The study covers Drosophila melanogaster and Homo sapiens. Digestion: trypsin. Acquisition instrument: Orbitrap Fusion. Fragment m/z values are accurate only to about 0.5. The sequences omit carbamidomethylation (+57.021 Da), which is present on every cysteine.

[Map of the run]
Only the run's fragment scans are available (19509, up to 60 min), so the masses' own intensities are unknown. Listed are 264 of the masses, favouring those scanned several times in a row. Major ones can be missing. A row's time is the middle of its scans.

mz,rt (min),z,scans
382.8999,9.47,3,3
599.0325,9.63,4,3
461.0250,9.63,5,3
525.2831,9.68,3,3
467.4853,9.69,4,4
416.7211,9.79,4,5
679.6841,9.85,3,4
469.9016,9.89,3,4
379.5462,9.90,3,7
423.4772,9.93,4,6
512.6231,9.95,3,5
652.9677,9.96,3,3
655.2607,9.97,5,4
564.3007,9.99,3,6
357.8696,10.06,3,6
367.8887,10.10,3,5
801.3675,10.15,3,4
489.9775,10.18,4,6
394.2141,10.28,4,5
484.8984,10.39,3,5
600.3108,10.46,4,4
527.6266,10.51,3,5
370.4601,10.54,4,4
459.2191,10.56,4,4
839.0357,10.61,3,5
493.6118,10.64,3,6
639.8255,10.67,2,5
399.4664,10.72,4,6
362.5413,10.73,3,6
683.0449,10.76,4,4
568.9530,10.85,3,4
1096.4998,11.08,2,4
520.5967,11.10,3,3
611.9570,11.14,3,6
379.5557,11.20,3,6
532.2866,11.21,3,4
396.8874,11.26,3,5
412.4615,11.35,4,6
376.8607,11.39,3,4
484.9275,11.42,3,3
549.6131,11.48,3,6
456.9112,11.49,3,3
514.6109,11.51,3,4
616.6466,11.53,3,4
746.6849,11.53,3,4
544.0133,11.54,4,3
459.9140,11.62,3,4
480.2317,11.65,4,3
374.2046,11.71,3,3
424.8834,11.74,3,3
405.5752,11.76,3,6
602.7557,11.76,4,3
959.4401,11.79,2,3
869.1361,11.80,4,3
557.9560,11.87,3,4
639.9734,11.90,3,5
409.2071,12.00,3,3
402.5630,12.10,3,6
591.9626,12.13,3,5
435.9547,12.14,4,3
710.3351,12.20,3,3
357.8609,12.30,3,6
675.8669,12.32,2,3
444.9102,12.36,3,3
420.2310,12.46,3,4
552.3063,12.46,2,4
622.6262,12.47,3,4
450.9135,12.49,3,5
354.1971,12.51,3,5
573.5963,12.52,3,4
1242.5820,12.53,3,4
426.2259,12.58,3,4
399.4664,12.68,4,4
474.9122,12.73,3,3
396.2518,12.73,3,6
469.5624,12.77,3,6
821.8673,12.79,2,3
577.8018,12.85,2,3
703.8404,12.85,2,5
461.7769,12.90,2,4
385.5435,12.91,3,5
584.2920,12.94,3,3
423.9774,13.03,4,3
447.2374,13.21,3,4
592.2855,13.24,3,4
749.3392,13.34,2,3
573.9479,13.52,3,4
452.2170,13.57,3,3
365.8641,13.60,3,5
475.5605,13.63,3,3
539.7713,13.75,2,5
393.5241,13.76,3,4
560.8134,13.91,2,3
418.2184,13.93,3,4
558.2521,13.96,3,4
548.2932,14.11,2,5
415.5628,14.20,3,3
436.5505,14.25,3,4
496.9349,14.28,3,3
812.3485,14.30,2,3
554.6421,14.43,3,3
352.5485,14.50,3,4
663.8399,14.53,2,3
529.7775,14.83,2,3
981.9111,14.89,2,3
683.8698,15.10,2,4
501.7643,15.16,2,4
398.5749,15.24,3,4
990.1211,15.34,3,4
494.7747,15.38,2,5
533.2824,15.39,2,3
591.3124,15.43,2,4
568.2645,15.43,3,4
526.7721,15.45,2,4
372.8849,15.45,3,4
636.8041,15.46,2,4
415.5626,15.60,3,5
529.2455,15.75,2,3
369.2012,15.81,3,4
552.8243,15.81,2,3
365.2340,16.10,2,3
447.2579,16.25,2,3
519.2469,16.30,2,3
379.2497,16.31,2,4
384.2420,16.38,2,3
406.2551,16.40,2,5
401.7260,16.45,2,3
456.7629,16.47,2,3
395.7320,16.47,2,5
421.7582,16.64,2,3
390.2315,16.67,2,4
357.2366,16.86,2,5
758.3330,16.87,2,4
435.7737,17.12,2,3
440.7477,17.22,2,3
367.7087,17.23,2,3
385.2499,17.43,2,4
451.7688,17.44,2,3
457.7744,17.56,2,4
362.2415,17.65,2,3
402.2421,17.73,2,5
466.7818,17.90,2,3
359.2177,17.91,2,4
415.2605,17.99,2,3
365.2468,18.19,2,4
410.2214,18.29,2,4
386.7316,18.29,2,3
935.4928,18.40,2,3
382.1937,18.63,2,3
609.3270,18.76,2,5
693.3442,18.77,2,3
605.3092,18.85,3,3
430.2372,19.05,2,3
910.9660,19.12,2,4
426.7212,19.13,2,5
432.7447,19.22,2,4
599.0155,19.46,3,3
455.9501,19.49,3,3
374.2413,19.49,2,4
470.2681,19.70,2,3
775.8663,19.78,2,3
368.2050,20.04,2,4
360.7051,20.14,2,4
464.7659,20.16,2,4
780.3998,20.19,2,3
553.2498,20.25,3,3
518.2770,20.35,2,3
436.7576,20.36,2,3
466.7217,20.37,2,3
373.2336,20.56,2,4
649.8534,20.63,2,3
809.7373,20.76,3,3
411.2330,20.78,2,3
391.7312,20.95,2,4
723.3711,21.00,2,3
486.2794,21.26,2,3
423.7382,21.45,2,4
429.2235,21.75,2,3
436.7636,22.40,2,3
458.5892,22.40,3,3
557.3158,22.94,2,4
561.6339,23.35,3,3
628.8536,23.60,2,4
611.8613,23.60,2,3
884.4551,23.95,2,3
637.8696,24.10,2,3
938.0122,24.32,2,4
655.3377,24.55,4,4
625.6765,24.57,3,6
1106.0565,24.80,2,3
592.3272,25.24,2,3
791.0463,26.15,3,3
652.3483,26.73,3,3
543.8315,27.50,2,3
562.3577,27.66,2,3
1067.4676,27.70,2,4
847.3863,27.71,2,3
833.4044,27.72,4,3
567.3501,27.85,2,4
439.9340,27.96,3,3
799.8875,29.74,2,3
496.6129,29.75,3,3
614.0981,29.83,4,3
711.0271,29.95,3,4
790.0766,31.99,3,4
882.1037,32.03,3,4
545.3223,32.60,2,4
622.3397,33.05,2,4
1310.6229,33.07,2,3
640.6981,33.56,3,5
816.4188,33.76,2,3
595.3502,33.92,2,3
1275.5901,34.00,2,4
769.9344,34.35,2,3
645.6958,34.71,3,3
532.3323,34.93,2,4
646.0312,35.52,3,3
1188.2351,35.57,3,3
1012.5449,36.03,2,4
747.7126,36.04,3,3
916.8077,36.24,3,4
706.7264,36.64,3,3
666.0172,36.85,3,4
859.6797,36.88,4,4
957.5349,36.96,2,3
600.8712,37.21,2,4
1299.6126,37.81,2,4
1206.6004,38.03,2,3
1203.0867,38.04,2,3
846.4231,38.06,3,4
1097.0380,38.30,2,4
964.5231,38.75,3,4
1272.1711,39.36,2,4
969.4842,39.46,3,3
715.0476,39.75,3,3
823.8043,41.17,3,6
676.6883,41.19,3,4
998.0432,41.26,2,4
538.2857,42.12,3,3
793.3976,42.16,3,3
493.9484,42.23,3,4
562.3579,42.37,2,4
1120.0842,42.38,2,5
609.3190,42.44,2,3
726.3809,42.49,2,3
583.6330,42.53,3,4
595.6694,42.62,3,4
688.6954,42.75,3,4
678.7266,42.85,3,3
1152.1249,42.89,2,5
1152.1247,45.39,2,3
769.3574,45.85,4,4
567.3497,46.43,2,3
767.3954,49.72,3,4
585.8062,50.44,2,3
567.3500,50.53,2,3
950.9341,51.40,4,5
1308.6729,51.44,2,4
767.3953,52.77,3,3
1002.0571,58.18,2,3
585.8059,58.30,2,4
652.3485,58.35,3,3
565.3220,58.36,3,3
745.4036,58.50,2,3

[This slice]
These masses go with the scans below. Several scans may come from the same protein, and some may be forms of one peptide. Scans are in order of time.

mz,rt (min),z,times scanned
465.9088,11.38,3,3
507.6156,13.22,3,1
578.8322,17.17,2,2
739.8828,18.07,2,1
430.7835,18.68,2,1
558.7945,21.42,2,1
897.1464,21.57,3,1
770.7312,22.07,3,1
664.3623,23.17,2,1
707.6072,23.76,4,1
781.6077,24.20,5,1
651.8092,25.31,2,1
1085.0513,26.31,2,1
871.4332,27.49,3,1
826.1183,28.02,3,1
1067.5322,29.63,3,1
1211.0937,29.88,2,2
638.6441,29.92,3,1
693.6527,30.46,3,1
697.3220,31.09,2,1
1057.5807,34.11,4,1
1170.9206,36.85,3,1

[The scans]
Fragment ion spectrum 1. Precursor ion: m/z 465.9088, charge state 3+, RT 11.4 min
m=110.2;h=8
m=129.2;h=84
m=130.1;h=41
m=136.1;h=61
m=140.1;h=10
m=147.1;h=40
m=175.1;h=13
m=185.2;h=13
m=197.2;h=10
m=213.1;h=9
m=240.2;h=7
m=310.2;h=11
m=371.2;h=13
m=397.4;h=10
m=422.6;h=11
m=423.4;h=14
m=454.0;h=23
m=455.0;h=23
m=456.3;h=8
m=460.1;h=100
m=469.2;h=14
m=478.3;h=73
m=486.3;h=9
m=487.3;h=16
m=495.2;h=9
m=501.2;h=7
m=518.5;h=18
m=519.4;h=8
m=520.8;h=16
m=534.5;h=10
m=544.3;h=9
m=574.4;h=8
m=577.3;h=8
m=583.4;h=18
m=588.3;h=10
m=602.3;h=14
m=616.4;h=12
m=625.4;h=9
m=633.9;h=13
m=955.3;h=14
Ions assigned:
y1-H2O 129.2
imm Y 136.1
y1 147.1
b2-H2O 213.1
y2 310.2
b6-H2O++ 371.2
y6++ 397.4
y3 423.4
y7++ 455.0
parent-H2O+++ 460.1
b8-H2O++ 478.3
b8++ 487.3
y9-H2O++ 574.4
y9++ 583.4
b10-H2O++ 616.4
y10++ 633.9
Proposed peptide: ETEKDRVDIYK (almost certain)

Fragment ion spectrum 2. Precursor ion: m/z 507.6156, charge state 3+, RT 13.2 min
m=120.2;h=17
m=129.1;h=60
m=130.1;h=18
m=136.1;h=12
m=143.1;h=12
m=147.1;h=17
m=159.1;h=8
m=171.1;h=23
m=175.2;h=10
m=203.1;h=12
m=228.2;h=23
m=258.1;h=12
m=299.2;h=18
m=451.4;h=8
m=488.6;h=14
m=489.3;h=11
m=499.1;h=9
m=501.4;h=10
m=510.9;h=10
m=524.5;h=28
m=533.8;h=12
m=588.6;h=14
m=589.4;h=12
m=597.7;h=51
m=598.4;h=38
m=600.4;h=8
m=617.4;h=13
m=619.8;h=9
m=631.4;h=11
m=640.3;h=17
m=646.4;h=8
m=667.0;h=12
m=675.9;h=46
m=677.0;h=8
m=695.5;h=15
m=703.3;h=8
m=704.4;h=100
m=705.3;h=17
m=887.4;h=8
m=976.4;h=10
Ions assigned:
imm F 120.2
y1-H2O 129.1
a2 143.1
y1 147.1
b2 171.1
b3 228.2
a4 299.2
y13+++ 451.4
y9++ 488.6
y10++ 524.5
y11++ 597.7
b13++ 619.8
y13-H2O++ 667.0
y13++ 675.9
y14-H2O++ 695.5
y14++ 704.4
y9 976.4
Proposed peptide: LGGVFAPRPSTGPHK (almost certain)

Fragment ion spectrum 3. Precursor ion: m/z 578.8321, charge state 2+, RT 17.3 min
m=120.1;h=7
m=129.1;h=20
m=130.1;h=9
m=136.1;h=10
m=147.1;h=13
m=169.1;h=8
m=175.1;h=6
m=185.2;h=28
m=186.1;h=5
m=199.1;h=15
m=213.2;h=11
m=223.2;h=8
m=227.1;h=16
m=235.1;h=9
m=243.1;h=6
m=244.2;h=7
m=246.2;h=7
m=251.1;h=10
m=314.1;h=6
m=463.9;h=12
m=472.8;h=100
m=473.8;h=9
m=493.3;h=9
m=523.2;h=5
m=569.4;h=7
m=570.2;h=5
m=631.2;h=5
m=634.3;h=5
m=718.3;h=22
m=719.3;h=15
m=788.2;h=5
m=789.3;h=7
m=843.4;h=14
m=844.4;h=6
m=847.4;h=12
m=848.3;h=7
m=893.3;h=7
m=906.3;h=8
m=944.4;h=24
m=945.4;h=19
Ions assigned:
y1-H2O 129.1
y1 147.1
a2 185.2
b2 213.2
y2 246.2
y9-H2O++ 463.9
y9++ 472.8
y6 631.2
y7 718.3
y8 847.4
y8 isotope 848.3
b9-H2O 893.3
y9 944.4
Proposed peptide: VLPESSINAVK (almost certain)

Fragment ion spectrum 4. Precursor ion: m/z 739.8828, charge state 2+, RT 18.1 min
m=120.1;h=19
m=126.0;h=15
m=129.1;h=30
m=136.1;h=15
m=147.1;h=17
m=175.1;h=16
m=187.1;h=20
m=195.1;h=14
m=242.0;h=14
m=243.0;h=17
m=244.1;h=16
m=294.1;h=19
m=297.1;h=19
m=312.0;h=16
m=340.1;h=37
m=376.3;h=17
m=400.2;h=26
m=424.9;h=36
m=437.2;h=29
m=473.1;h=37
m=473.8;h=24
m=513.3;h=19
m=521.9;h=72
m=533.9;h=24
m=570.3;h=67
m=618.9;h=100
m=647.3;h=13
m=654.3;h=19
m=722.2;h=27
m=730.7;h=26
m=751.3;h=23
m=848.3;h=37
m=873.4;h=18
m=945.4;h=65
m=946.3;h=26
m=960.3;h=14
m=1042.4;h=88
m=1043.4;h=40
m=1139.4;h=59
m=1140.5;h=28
Ions assigned:
b2 129.1
y1 175.1
b4 243.0
a5 or y3-NH3 312.0
b5 340.1
y8++ 424.9
b6 437.2
y9++ 473.1
y10++ 521.9
y11++ 570.3
y12++ 618.9
y13++ 647.3
y6 654.3
parent-H2O++ 730.7
y7 751.3
y8 848.3
y9 945.4
y9 isotope 946.3
y10 1042.4
y10 isotope 1043.4
y11 1139.4
y11 isotope 1140.5
Proposed peptide: AGGGPPPPPPPPMPGR (almost certain)

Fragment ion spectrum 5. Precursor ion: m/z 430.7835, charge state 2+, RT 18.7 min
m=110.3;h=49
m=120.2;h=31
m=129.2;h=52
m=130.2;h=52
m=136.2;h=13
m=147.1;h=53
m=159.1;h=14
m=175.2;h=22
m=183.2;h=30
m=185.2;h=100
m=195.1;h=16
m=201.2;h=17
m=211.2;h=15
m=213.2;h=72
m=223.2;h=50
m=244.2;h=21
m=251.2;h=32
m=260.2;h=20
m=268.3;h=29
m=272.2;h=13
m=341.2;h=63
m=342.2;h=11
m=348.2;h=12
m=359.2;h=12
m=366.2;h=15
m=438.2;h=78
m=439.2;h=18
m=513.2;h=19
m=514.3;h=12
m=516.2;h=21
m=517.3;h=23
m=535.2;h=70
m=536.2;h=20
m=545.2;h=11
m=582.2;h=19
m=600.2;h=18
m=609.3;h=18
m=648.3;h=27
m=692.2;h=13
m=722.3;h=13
Ions assigned:
y1-H2O 129.2
y1 147.1
a2 185.2
b2-H2O 195.1
b2 213.2
y2 244.2
y5++ 268.3
y3 341.2
y4 438.2
y4 isotope 439.2
y5 535.2
y5 isotope 536.2
y6 648.3
Proposed peptide: LVLPPPPK (almost certain)

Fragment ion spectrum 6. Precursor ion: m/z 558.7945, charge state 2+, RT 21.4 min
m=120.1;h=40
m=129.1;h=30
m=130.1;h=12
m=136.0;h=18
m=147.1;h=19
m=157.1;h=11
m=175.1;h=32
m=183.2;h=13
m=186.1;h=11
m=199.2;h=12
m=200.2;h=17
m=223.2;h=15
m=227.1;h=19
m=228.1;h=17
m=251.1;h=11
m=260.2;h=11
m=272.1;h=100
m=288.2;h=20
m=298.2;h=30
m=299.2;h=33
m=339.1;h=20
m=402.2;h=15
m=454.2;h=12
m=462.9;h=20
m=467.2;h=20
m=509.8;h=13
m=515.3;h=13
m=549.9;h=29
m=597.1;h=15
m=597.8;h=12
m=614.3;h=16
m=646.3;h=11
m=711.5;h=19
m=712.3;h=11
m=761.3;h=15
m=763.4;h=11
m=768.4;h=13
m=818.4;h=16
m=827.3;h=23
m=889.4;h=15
Ions assigned:
imm F 120.1
y1-H2O 157.1
y1 175.1
b2 186.1
y2 272.1
b3 299.2
b4-NH3 339.1
parent-H2O++ 549.9
y5 614.3
y6 761.3
y7 818.4
b8-H2O 827.3
Proposed peptide: QGIGFLNDPR (highly likely)

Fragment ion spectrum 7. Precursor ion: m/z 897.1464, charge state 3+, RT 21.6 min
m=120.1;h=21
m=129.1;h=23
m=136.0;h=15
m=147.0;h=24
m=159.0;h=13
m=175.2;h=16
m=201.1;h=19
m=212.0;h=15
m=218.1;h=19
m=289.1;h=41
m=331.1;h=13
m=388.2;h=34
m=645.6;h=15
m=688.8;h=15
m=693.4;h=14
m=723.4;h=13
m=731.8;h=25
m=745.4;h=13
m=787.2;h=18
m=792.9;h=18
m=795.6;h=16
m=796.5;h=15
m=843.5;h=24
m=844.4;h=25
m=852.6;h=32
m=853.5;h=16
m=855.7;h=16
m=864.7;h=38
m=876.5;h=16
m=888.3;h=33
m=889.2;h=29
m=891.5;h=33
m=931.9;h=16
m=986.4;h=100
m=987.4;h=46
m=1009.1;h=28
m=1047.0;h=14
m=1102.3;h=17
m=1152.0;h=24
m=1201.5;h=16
Ions assigned:
imm F 120.1
y1 175.2
b2 289.1
b3 388.2
b12++ 688.8
b13++ 745.4
b15-H2O++ 843.5
b15++ 852.6
y17++ 876.5
parent-H2O+++ 891.5
y10 986.4
y10 isotope 987.4
y19++ 1009.1
y21++ 1102.3
y22++ 1152.0
y23++ 1201.5
Proposed peptide: CQVVSVHKPGFHLTIPATGDVVTAR (almost certain)

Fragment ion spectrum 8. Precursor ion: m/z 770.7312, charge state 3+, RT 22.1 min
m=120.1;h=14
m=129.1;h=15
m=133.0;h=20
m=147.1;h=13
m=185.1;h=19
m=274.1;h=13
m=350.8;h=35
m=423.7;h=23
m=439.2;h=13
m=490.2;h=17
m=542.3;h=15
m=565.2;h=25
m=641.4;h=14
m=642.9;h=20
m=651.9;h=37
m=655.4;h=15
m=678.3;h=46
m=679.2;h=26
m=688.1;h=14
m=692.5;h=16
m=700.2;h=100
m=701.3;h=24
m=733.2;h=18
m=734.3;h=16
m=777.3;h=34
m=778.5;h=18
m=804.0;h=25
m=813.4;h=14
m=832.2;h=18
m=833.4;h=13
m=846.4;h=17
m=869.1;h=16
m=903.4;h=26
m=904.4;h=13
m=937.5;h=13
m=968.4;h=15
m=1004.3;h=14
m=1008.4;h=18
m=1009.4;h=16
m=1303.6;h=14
Ions assigned:
y1 147.1
y4 490.2
b6 565.2
y12-H2O++ 642.9
y12++ 651.9
b7 678.3
b7 isotope 679.2
y6 733.2
b8 777.3
b8 isotope 778.5
y7 832.2
y8 903.4
y8 isotope 904.4
b9 937.5
b10 1008.4
Proposed peptide: LHGGTVLVCAPSNTAVDQLTEK (almost certain)

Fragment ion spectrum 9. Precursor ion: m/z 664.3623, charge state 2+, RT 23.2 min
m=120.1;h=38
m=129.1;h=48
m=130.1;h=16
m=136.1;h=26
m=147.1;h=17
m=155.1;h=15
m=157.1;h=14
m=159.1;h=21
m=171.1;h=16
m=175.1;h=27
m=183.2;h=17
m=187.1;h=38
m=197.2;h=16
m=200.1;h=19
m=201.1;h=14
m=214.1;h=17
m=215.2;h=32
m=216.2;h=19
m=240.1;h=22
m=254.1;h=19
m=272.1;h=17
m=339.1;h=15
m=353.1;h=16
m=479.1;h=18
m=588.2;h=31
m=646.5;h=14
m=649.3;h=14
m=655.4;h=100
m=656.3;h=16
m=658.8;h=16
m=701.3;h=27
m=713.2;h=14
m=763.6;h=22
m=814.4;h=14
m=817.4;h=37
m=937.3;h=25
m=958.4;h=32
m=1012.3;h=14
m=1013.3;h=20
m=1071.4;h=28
Ions assigned:
y1-H2O 157.1
y1 175.1
b2-NH3 240.1
y2-H2O 254.1
y2 272.1
b3-NH3 353.1
y5 588.2
parent-H2O++ 655.4
y6 701.3
y7 814.4
y9 958.4
y10 1071.4
Proposed peptide: QQLGSILMNAPR (almost certain)

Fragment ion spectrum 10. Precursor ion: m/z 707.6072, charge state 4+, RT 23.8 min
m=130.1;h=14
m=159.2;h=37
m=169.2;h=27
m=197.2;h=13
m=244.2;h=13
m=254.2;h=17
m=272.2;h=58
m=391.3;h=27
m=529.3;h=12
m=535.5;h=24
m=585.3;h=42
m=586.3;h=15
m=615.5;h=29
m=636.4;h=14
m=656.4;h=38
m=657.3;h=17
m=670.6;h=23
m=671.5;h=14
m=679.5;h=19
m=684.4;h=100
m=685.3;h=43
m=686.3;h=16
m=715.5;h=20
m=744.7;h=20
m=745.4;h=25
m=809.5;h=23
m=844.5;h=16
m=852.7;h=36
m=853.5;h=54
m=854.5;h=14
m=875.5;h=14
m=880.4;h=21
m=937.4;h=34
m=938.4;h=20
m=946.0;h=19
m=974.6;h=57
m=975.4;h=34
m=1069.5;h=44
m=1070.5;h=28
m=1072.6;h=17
Ions assigned:
imm W 159.2
y2-H2O 254.2
y2 272.2
b7++ 391.3
y4 529.3
y9++ 535.5
b5 585.3
b5 isotope 586.3
y10++ 615.5
b12++ 670.6
y11++ 679.5
b6 684.4
b6 isotope 685.3
y18+++ 715.5
y12++ 744.7
y13++ 809.5
y7 844.5
y14++ or b22+++ 852.7
b8 880.4
b9 937.4
b9 isotope 938.4
y15++ 946.0
y16++ 974.6
y9 1069.5
y9 isotope 1070.5
y18++ 1072.6
Proposed peptide: TRVPMVPVGWSEMQCPQTTIKEPR (almost certain)

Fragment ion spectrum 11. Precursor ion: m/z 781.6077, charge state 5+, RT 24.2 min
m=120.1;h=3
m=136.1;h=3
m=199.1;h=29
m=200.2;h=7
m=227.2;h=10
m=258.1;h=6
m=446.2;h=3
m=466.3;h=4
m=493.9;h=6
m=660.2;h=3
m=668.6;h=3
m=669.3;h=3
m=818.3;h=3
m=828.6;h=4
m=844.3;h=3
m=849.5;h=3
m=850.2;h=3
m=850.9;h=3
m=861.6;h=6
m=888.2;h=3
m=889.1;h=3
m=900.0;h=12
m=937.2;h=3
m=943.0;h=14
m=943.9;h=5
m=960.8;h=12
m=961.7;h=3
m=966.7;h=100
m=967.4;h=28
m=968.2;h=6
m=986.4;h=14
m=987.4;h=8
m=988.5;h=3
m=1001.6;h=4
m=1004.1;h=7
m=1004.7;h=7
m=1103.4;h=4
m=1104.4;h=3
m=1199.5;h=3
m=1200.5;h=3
Ions assigned:
imm F 120.1
b3 258.1
y4 446.2
y10++ 493.9
y6 660.2
y8 818.3
y10 986.4
y10 isotope 987.4
b19-H2O++ 1004.1
y12 1200.5
Proposed peptide: SGIVNIEDSGDKCQVVSVHKPGFHLTIPATGDVVTAR (highly likely)

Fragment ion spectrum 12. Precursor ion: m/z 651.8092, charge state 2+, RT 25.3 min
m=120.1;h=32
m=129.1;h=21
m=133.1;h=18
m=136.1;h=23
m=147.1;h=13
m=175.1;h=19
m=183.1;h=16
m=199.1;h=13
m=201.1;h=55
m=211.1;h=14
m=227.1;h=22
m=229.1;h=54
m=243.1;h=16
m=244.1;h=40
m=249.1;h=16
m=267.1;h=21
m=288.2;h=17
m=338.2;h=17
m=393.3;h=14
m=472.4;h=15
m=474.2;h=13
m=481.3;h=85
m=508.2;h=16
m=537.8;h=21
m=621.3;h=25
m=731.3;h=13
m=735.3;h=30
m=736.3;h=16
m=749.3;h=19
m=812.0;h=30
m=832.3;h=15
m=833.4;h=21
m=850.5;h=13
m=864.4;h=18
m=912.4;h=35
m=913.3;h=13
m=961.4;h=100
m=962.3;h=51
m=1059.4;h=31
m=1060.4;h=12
Ions assigned:
imm F 120.1
imm Y 136.1
y1 175.1
b2-NH3 227.1
b2 244.1
y2 288.2
y4 474.2
y5 621.3
y6-H2O 731.3
y6 749.3
y7 912.4
y7 isotope 913.3
y8 1059.4
y8 isotope 1060.4
Proposed peptide: DQFYQFGEIR (almost certain)

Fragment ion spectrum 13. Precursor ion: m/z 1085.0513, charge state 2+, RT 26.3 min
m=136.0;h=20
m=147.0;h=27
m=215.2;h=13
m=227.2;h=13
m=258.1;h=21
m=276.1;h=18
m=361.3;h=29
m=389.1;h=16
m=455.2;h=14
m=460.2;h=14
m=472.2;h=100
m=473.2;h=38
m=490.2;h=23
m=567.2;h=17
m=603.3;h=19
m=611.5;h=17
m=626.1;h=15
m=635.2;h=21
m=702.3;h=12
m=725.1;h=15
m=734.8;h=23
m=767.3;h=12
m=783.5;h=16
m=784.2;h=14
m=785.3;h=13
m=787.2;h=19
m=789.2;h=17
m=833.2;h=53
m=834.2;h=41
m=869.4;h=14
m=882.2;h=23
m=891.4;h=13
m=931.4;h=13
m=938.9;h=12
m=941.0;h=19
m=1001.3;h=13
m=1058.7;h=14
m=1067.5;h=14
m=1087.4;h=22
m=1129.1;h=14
Ions assigned:
imm Y 136.0
y1 147.0
y2-H2O 258.1
y2 276.1
y3 389.1
b4-NH3 455.2
b4 472.2
b4 isotope 473.2
y4 490.2
y5 603.3
y6 702.3
b7 833.2
y8-NH3 931.4
Proposed peptide: VRTDPTYPAGYMDVITLEK (almost certain)

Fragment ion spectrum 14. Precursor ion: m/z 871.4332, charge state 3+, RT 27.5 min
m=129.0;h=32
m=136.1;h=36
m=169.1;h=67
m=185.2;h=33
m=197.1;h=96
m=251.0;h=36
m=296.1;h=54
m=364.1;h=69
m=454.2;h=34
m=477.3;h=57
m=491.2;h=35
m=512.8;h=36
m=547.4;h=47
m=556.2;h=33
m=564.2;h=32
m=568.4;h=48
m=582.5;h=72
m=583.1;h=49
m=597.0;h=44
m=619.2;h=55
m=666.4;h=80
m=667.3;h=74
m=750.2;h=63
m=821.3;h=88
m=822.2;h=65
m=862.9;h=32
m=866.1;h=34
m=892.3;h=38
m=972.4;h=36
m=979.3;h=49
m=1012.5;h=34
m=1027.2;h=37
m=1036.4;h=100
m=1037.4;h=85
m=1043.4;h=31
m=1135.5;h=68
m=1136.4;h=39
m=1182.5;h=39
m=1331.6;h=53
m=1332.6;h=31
Ions assigned:
y4 491.2
b14-H2O++ 547.4
b14++ 556.2
y11++ 568.4
y5 619.2
y13++ 666.4
y6 750.2
y7 821.3
y8 892.3
y9 979.3
y10 1036.4
y22++ 1043.4
y11 1135.5
y11 isotope 1136.4
b15 1182.5
y13 1331.6
y13 isotope 1332.6
Proposed peptide: LAGGATGSPSGPASAVPVVGSAAMQAMNR (highly likely)

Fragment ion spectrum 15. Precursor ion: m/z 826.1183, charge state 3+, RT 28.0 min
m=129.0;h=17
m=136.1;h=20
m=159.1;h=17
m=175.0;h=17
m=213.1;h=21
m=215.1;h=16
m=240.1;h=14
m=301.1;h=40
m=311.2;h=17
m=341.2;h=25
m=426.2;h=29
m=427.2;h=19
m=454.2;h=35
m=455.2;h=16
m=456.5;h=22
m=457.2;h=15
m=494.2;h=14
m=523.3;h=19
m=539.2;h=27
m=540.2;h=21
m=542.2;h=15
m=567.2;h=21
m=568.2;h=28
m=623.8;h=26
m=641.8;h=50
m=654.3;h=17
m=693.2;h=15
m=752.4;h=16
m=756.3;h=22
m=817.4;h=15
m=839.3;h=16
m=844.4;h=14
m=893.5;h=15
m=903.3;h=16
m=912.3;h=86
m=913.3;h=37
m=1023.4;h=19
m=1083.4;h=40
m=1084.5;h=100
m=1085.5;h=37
Ions assigned:
y1-H2O 129.0
b2 213.1
y3 301.1
a4 426.2
b4 454.2
b5-H2O 523.3
b13-H2O++ 623.8
b6 654.3
b9 893.5
y9 912.3
y9 isotope 913.3
y10-NH3 1023.4
Proposed peptide: VLLQSLPAAAVNSATQPGDLQTPGK (highly likely)

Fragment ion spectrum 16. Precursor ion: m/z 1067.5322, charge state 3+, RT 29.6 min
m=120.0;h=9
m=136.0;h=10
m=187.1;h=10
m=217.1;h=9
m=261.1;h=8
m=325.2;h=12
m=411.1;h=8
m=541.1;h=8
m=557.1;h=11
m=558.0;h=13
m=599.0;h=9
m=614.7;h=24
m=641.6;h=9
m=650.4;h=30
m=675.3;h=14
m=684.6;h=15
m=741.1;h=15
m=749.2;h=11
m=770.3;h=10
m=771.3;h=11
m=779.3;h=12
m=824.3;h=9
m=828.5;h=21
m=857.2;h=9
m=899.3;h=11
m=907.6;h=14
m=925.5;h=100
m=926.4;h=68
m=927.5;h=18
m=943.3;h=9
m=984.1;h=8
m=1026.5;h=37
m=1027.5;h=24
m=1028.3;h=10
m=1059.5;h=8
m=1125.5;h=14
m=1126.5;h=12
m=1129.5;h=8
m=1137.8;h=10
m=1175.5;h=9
Ions assigned:
imm F 120.0
y3++ or b3++ 187.1
b5-H2O 557.1
y12++ 599.0
b11++ 614.7
b12++ 650.4
b7 771.3
y16++ 779.3
y8 828.5
b8 899.3
y9 925.5
y9 isotope 926.4
y10 1026.5
y10 isotope 1027.5
y11 1125.5
y11 isotope 1126.5
b10 or b22-H2O++ 1129.5
Proposed peptide: QPFSDPVQTEVASEESVSSAVTPPPSSSLIK (highly likely)

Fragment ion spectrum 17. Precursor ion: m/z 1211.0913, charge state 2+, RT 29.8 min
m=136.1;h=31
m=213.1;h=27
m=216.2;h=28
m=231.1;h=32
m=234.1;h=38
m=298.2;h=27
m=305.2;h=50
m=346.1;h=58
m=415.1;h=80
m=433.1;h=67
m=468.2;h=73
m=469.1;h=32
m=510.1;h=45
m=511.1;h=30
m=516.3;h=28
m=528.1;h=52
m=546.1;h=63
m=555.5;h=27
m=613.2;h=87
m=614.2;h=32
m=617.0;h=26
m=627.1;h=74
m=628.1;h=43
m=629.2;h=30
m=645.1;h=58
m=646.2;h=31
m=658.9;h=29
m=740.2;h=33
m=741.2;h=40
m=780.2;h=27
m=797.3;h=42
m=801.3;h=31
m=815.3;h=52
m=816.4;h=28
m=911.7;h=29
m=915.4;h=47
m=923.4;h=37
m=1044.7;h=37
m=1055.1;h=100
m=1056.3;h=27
Ions assigned:
imm Y 136.1
b2-H2O 213.1
y2-H2O 216.2
b2 231.1
y2 234.1
y3 305.2
b3 346.1
b4-H2O 415.1
b4 433.1
y4 468.2
b5-H2O 528.1
b5 546.1
b6 645.1
b6 isotope 646.2
b8-H2O 797.3
y7 801.3
b8 815.3
b8 isotope 816.4
y8 915.4
Proposed peptide: TEDSIVLGIGTYEQNGYIYASK (almost certain)

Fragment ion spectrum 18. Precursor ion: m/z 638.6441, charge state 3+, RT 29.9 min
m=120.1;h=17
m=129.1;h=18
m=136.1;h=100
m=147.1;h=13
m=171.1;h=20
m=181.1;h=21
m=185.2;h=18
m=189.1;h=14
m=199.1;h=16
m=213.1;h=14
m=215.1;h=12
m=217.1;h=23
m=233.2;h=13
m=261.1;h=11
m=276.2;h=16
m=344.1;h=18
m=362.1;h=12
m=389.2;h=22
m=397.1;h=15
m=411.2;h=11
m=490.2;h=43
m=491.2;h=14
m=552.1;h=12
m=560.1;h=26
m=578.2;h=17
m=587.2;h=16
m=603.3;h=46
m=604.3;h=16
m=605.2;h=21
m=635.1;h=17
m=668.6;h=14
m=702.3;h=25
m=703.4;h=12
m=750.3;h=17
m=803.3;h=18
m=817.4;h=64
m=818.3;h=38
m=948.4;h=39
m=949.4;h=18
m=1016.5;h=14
Against scan 13, the neutral mass is about 255.18 Da lighter. Shared peaks include that scan's y1, y2, y3, y4, y5 and y6. Moved by the same mass: scan 13's b4 to 217.1 (b2 here), b7 to 578.2 (b5 here).
Ions assigned:
y1-H2O 129.1
imm Y 136.1
y1 147.1
b2 217.1
y2 276.2
y3 389.2
b4-H2O 397.1
y4 490.2
y4 isotope 491.2
b5-H2O 560.1
b5 578.2
y5 603.3
y5 isotope 604.3
y12++ 668.6
y6 702.3
y6 isotope 703.4
y13++ 750.3
b8 803.3
y7 817.4
y7 isotope 818.3
y8 948.4
y8 isotope 949.4
Proposed peptide: TDPTYPAGYMDVITLEK (almost certain)

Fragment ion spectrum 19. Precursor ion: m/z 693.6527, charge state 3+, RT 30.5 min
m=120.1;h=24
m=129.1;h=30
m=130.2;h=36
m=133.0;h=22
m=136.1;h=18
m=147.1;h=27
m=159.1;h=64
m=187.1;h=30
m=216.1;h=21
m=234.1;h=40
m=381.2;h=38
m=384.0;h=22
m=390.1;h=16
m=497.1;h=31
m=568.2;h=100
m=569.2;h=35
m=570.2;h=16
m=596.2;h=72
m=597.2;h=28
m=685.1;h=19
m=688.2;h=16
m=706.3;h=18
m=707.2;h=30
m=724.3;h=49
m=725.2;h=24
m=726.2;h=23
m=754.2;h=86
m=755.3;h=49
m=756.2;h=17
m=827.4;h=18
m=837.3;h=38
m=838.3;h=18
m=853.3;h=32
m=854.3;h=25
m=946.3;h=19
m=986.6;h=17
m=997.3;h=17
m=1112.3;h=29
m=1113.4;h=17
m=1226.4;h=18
Ions assigned:
imm F 120.1
y1-H2O 129.1
y1 147.1
imm W 159.1
y2-H2O 216.1
y2 234.1
y3 381.2
b3 384.0
b4 497.1
b5 568.2
b5 isotope 569.2
y5 596.2
y5 isotope 597.2
y6-H2O 706.3
y6-NH3 707.2
y6 724.3
y6 isotope 725.2
b6 754.2
b6 isotope 755.3
y7 837.3
y7 isotope 838.3
b7 853.3
y8 997.3
y9 1112.3
y9 isotope 1113.4
y10 1226.4
Proposed peptide: HDMLAWVNDCLQSQFSK (almost certain)

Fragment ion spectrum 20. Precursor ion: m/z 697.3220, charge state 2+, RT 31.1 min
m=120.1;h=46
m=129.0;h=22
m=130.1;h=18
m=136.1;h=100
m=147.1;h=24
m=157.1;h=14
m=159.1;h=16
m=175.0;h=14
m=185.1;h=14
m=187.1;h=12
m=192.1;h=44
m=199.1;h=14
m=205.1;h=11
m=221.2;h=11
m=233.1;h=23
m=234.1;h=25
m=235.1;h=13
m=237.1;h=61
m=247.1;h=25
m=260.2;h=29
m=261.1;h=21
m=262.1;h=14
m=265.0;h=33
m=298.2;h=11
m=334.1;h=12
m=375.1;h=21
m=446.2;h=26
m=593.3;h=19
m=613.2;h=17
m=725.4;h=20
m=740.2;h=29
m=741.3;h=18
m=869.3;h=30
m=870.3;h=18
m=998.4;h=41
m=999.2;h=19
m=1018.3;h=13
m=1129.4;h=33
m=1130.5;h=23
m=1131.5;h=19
Ions assigned:
imm F 120.1
y1-H2O 129.0
y1 147.1
a2 237.1
b2-H2O 247.1
y2 260.2
b2 265.0
y3 375.1
y4 446.2
y5 593.3
y6 740.2
y7 869.3
y7 isotope 870.3
y8 998.4
y8 isotope 999.2
y9 1129.4
y9 isotope 1130.5
Proposed peptide: YTMEEFFADIK (almost certain)

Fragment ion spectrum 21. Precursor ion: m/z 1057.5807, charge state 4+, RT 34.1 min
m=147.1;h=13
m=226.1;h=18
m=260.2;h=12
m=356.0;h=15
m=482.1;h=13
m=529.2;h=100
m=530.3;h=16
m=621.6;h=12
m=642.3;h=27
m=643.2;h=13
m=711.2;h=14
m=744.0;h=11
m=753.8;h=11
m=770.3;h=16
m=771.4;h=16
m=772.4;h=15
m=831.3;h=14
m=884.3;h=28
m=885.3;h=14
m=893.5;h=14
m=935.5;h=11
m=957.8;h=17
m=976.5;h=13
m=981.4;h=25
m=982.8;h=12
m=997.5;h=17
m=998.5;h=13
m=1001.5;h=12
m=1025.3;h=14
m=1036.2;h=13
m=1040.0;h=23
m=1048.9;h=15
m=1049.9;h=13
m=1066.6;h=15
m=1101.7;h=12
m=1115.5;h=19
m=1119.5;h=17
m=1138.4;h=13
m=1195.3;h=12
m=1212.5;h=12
Ions assigned:
y1 147.1
y2 260.2
y5 529.2
y5 isotope 530.3
y6 642.3
y7 770.3
b8 or y8 884.3
b18++ 981.4
y9 997.5
y9 isotope 998.5
y20-H2O++ 1040.0
y20++ 1048.9
b20++ or y31+++ 1066.6
b21++ 1101.7
y32+++ 1115.5
y11 1212.5
Proposed peptide: TSTPQQQIFIAPQRPVPALGAGQMSPSLLSQLNQIPATIK (highly likely)

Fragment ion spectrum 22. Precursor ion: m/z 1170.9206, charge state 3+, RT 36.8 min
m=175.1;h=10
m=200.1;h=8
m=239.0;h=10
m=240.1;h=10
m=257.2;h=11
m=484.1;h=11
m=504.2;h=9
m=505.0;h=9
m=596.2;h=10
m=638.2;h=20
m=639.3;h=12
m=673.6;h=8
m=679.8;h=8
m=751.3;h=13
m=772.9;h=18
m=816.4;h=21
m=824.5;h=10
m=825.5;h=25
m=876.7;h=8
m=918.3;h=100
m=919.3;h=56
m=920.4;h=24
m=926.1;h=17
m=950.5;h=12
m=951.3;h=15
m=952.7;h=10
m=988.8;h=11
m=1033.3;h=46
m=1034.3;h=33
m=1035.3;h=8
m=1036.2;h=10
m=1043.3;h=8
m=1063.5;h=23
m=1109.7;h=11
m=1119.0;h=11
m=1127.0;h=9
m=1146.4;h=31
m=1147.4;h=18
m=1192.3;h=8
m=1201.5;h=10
Ions assigned:
y1 175.1
b4-NH3 484.1
y4 504.2
b5 638.2
b6 751.3
y8 918.3
y8 isotope 919.3
b8 950.5
y17++ or b18++ 988.8
y9 1033.3
y9 isotope 1034.3
b9 1063.5
y20++ 1109.7
b20++ 1127.0
y10 1146.4
y10 isotope 1147.4
Proposed peptide: WSNIHIQALETAGNLAQQFELLDPTTDELSR (highly likely)

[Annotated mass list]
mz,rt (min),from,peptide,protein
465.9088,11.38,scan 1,ETEKDRVDIYK,Csl4
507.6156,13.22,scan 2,LGGVFAPRPSTGPHK,RpS4
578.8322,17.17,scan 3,VLPESSINAVK,Csl4
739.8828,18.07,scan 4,AGGGPPPPPPPPMPGR,dia
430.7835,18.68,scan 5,LVLPPPPK,Tfb4
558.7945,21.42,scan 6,QGIGFLNDPR,Upf1
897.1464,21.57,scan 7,CQVVSVHKPGFHLTIPATGDVVTAR,Csl4
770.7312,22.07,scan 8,LHGGTVLVCAPSNTAVDQLTEK,Upf1
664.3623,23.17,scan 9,QQLGSILMNAPR,Tfb4
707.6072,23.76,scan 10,TRVPMVPVGWSEMQCPQTTIKEPR,Csl4
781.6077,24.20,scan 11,SGIVNIEDSGDKCQVVSVHKPGFHLTIPATGDVVTAR,Csl4
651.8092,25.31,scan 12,DQFYQFGEIR,Pre-mRNA-splicing factor RBM22 (Q95RB1)
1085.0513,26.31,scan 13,VRTDPTYPAGYMDVITLEK,RpS4
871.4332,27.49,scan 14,LAGGATGSPSGPASAVPVVGSAAMQAMNR,Bap170
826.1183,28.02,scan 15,VLLQSLPAAAVNSATQPGDLQTPGK,Bap170
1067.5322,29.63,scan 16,QPFSDPVQTEVASEESVSSAVTPPPSSSLIK,Bap170
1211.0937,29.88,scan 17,TEDSIVLGIGTYEQNGYIYASK,Csl4
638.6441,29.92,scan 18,TDPTYPAGYMDVITLEK,RpS4
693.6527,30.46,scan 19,HDMLAWVNDCLQSQFSK,Eb1-RA
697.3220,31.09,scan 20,YTMEEFFADIK,dia
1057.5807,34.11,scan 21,TSTPQQQIFIAPQRPVPALGAGQMSPSLLSQLNQIPATIK,Bap170
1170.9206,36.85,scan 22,WSNIHIQALETAGNLAQQFELLDPTTDELSR,Bap170

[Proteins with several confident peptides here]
- Scans 1, 3, 7, 10, 11 and 17: 6 peptides of Csl4 (Csl4, Q9VKJ4, Drosophila melanogaster). These scans cover residues 20-78, 114-124, 166-189 and 194-204 of its 204 residues.
- Scans 2, 13 and 18: 3 peptides of Small ribosomal subunit protein eS4 (RpS4, P41042, Drosophila melanogaster). These scans cover residues 23-37 and 76-94 of its 261 residues.
- Scans 4 and 20: 2 peptides of Protein diaphanous (dia, P48608, Drosophila melanogaster). These scans cover residues 535-550 and 959-969 of its 1091 residues.
- Scans 5 and 9: 2 peptides of General transcription factor IIH subunit 3 (Tfb4, Q8SZ89, Drosophila melanogaster). These scans cover residues 103-114 and 231-238 of its 299 residues.
- Scans 6 and 8: 2 peptides of Regulator of nonsense transcripts 1 homolog (Upf1, Q9VYS3, Drosophila melanogaster). These scans cover residues 493-514 and 828-837 of its 1180 residues.
- Scans 14, 15, 16, 21 and 22: 5 peptides of Brahma associated protein 170kD (Bap170, A1Z6M0, Drosophila melanogaster). These scans cover residues 11-35, 419-449, 789-819, 1172-1211 and 1585-1613 of its 1688 residues.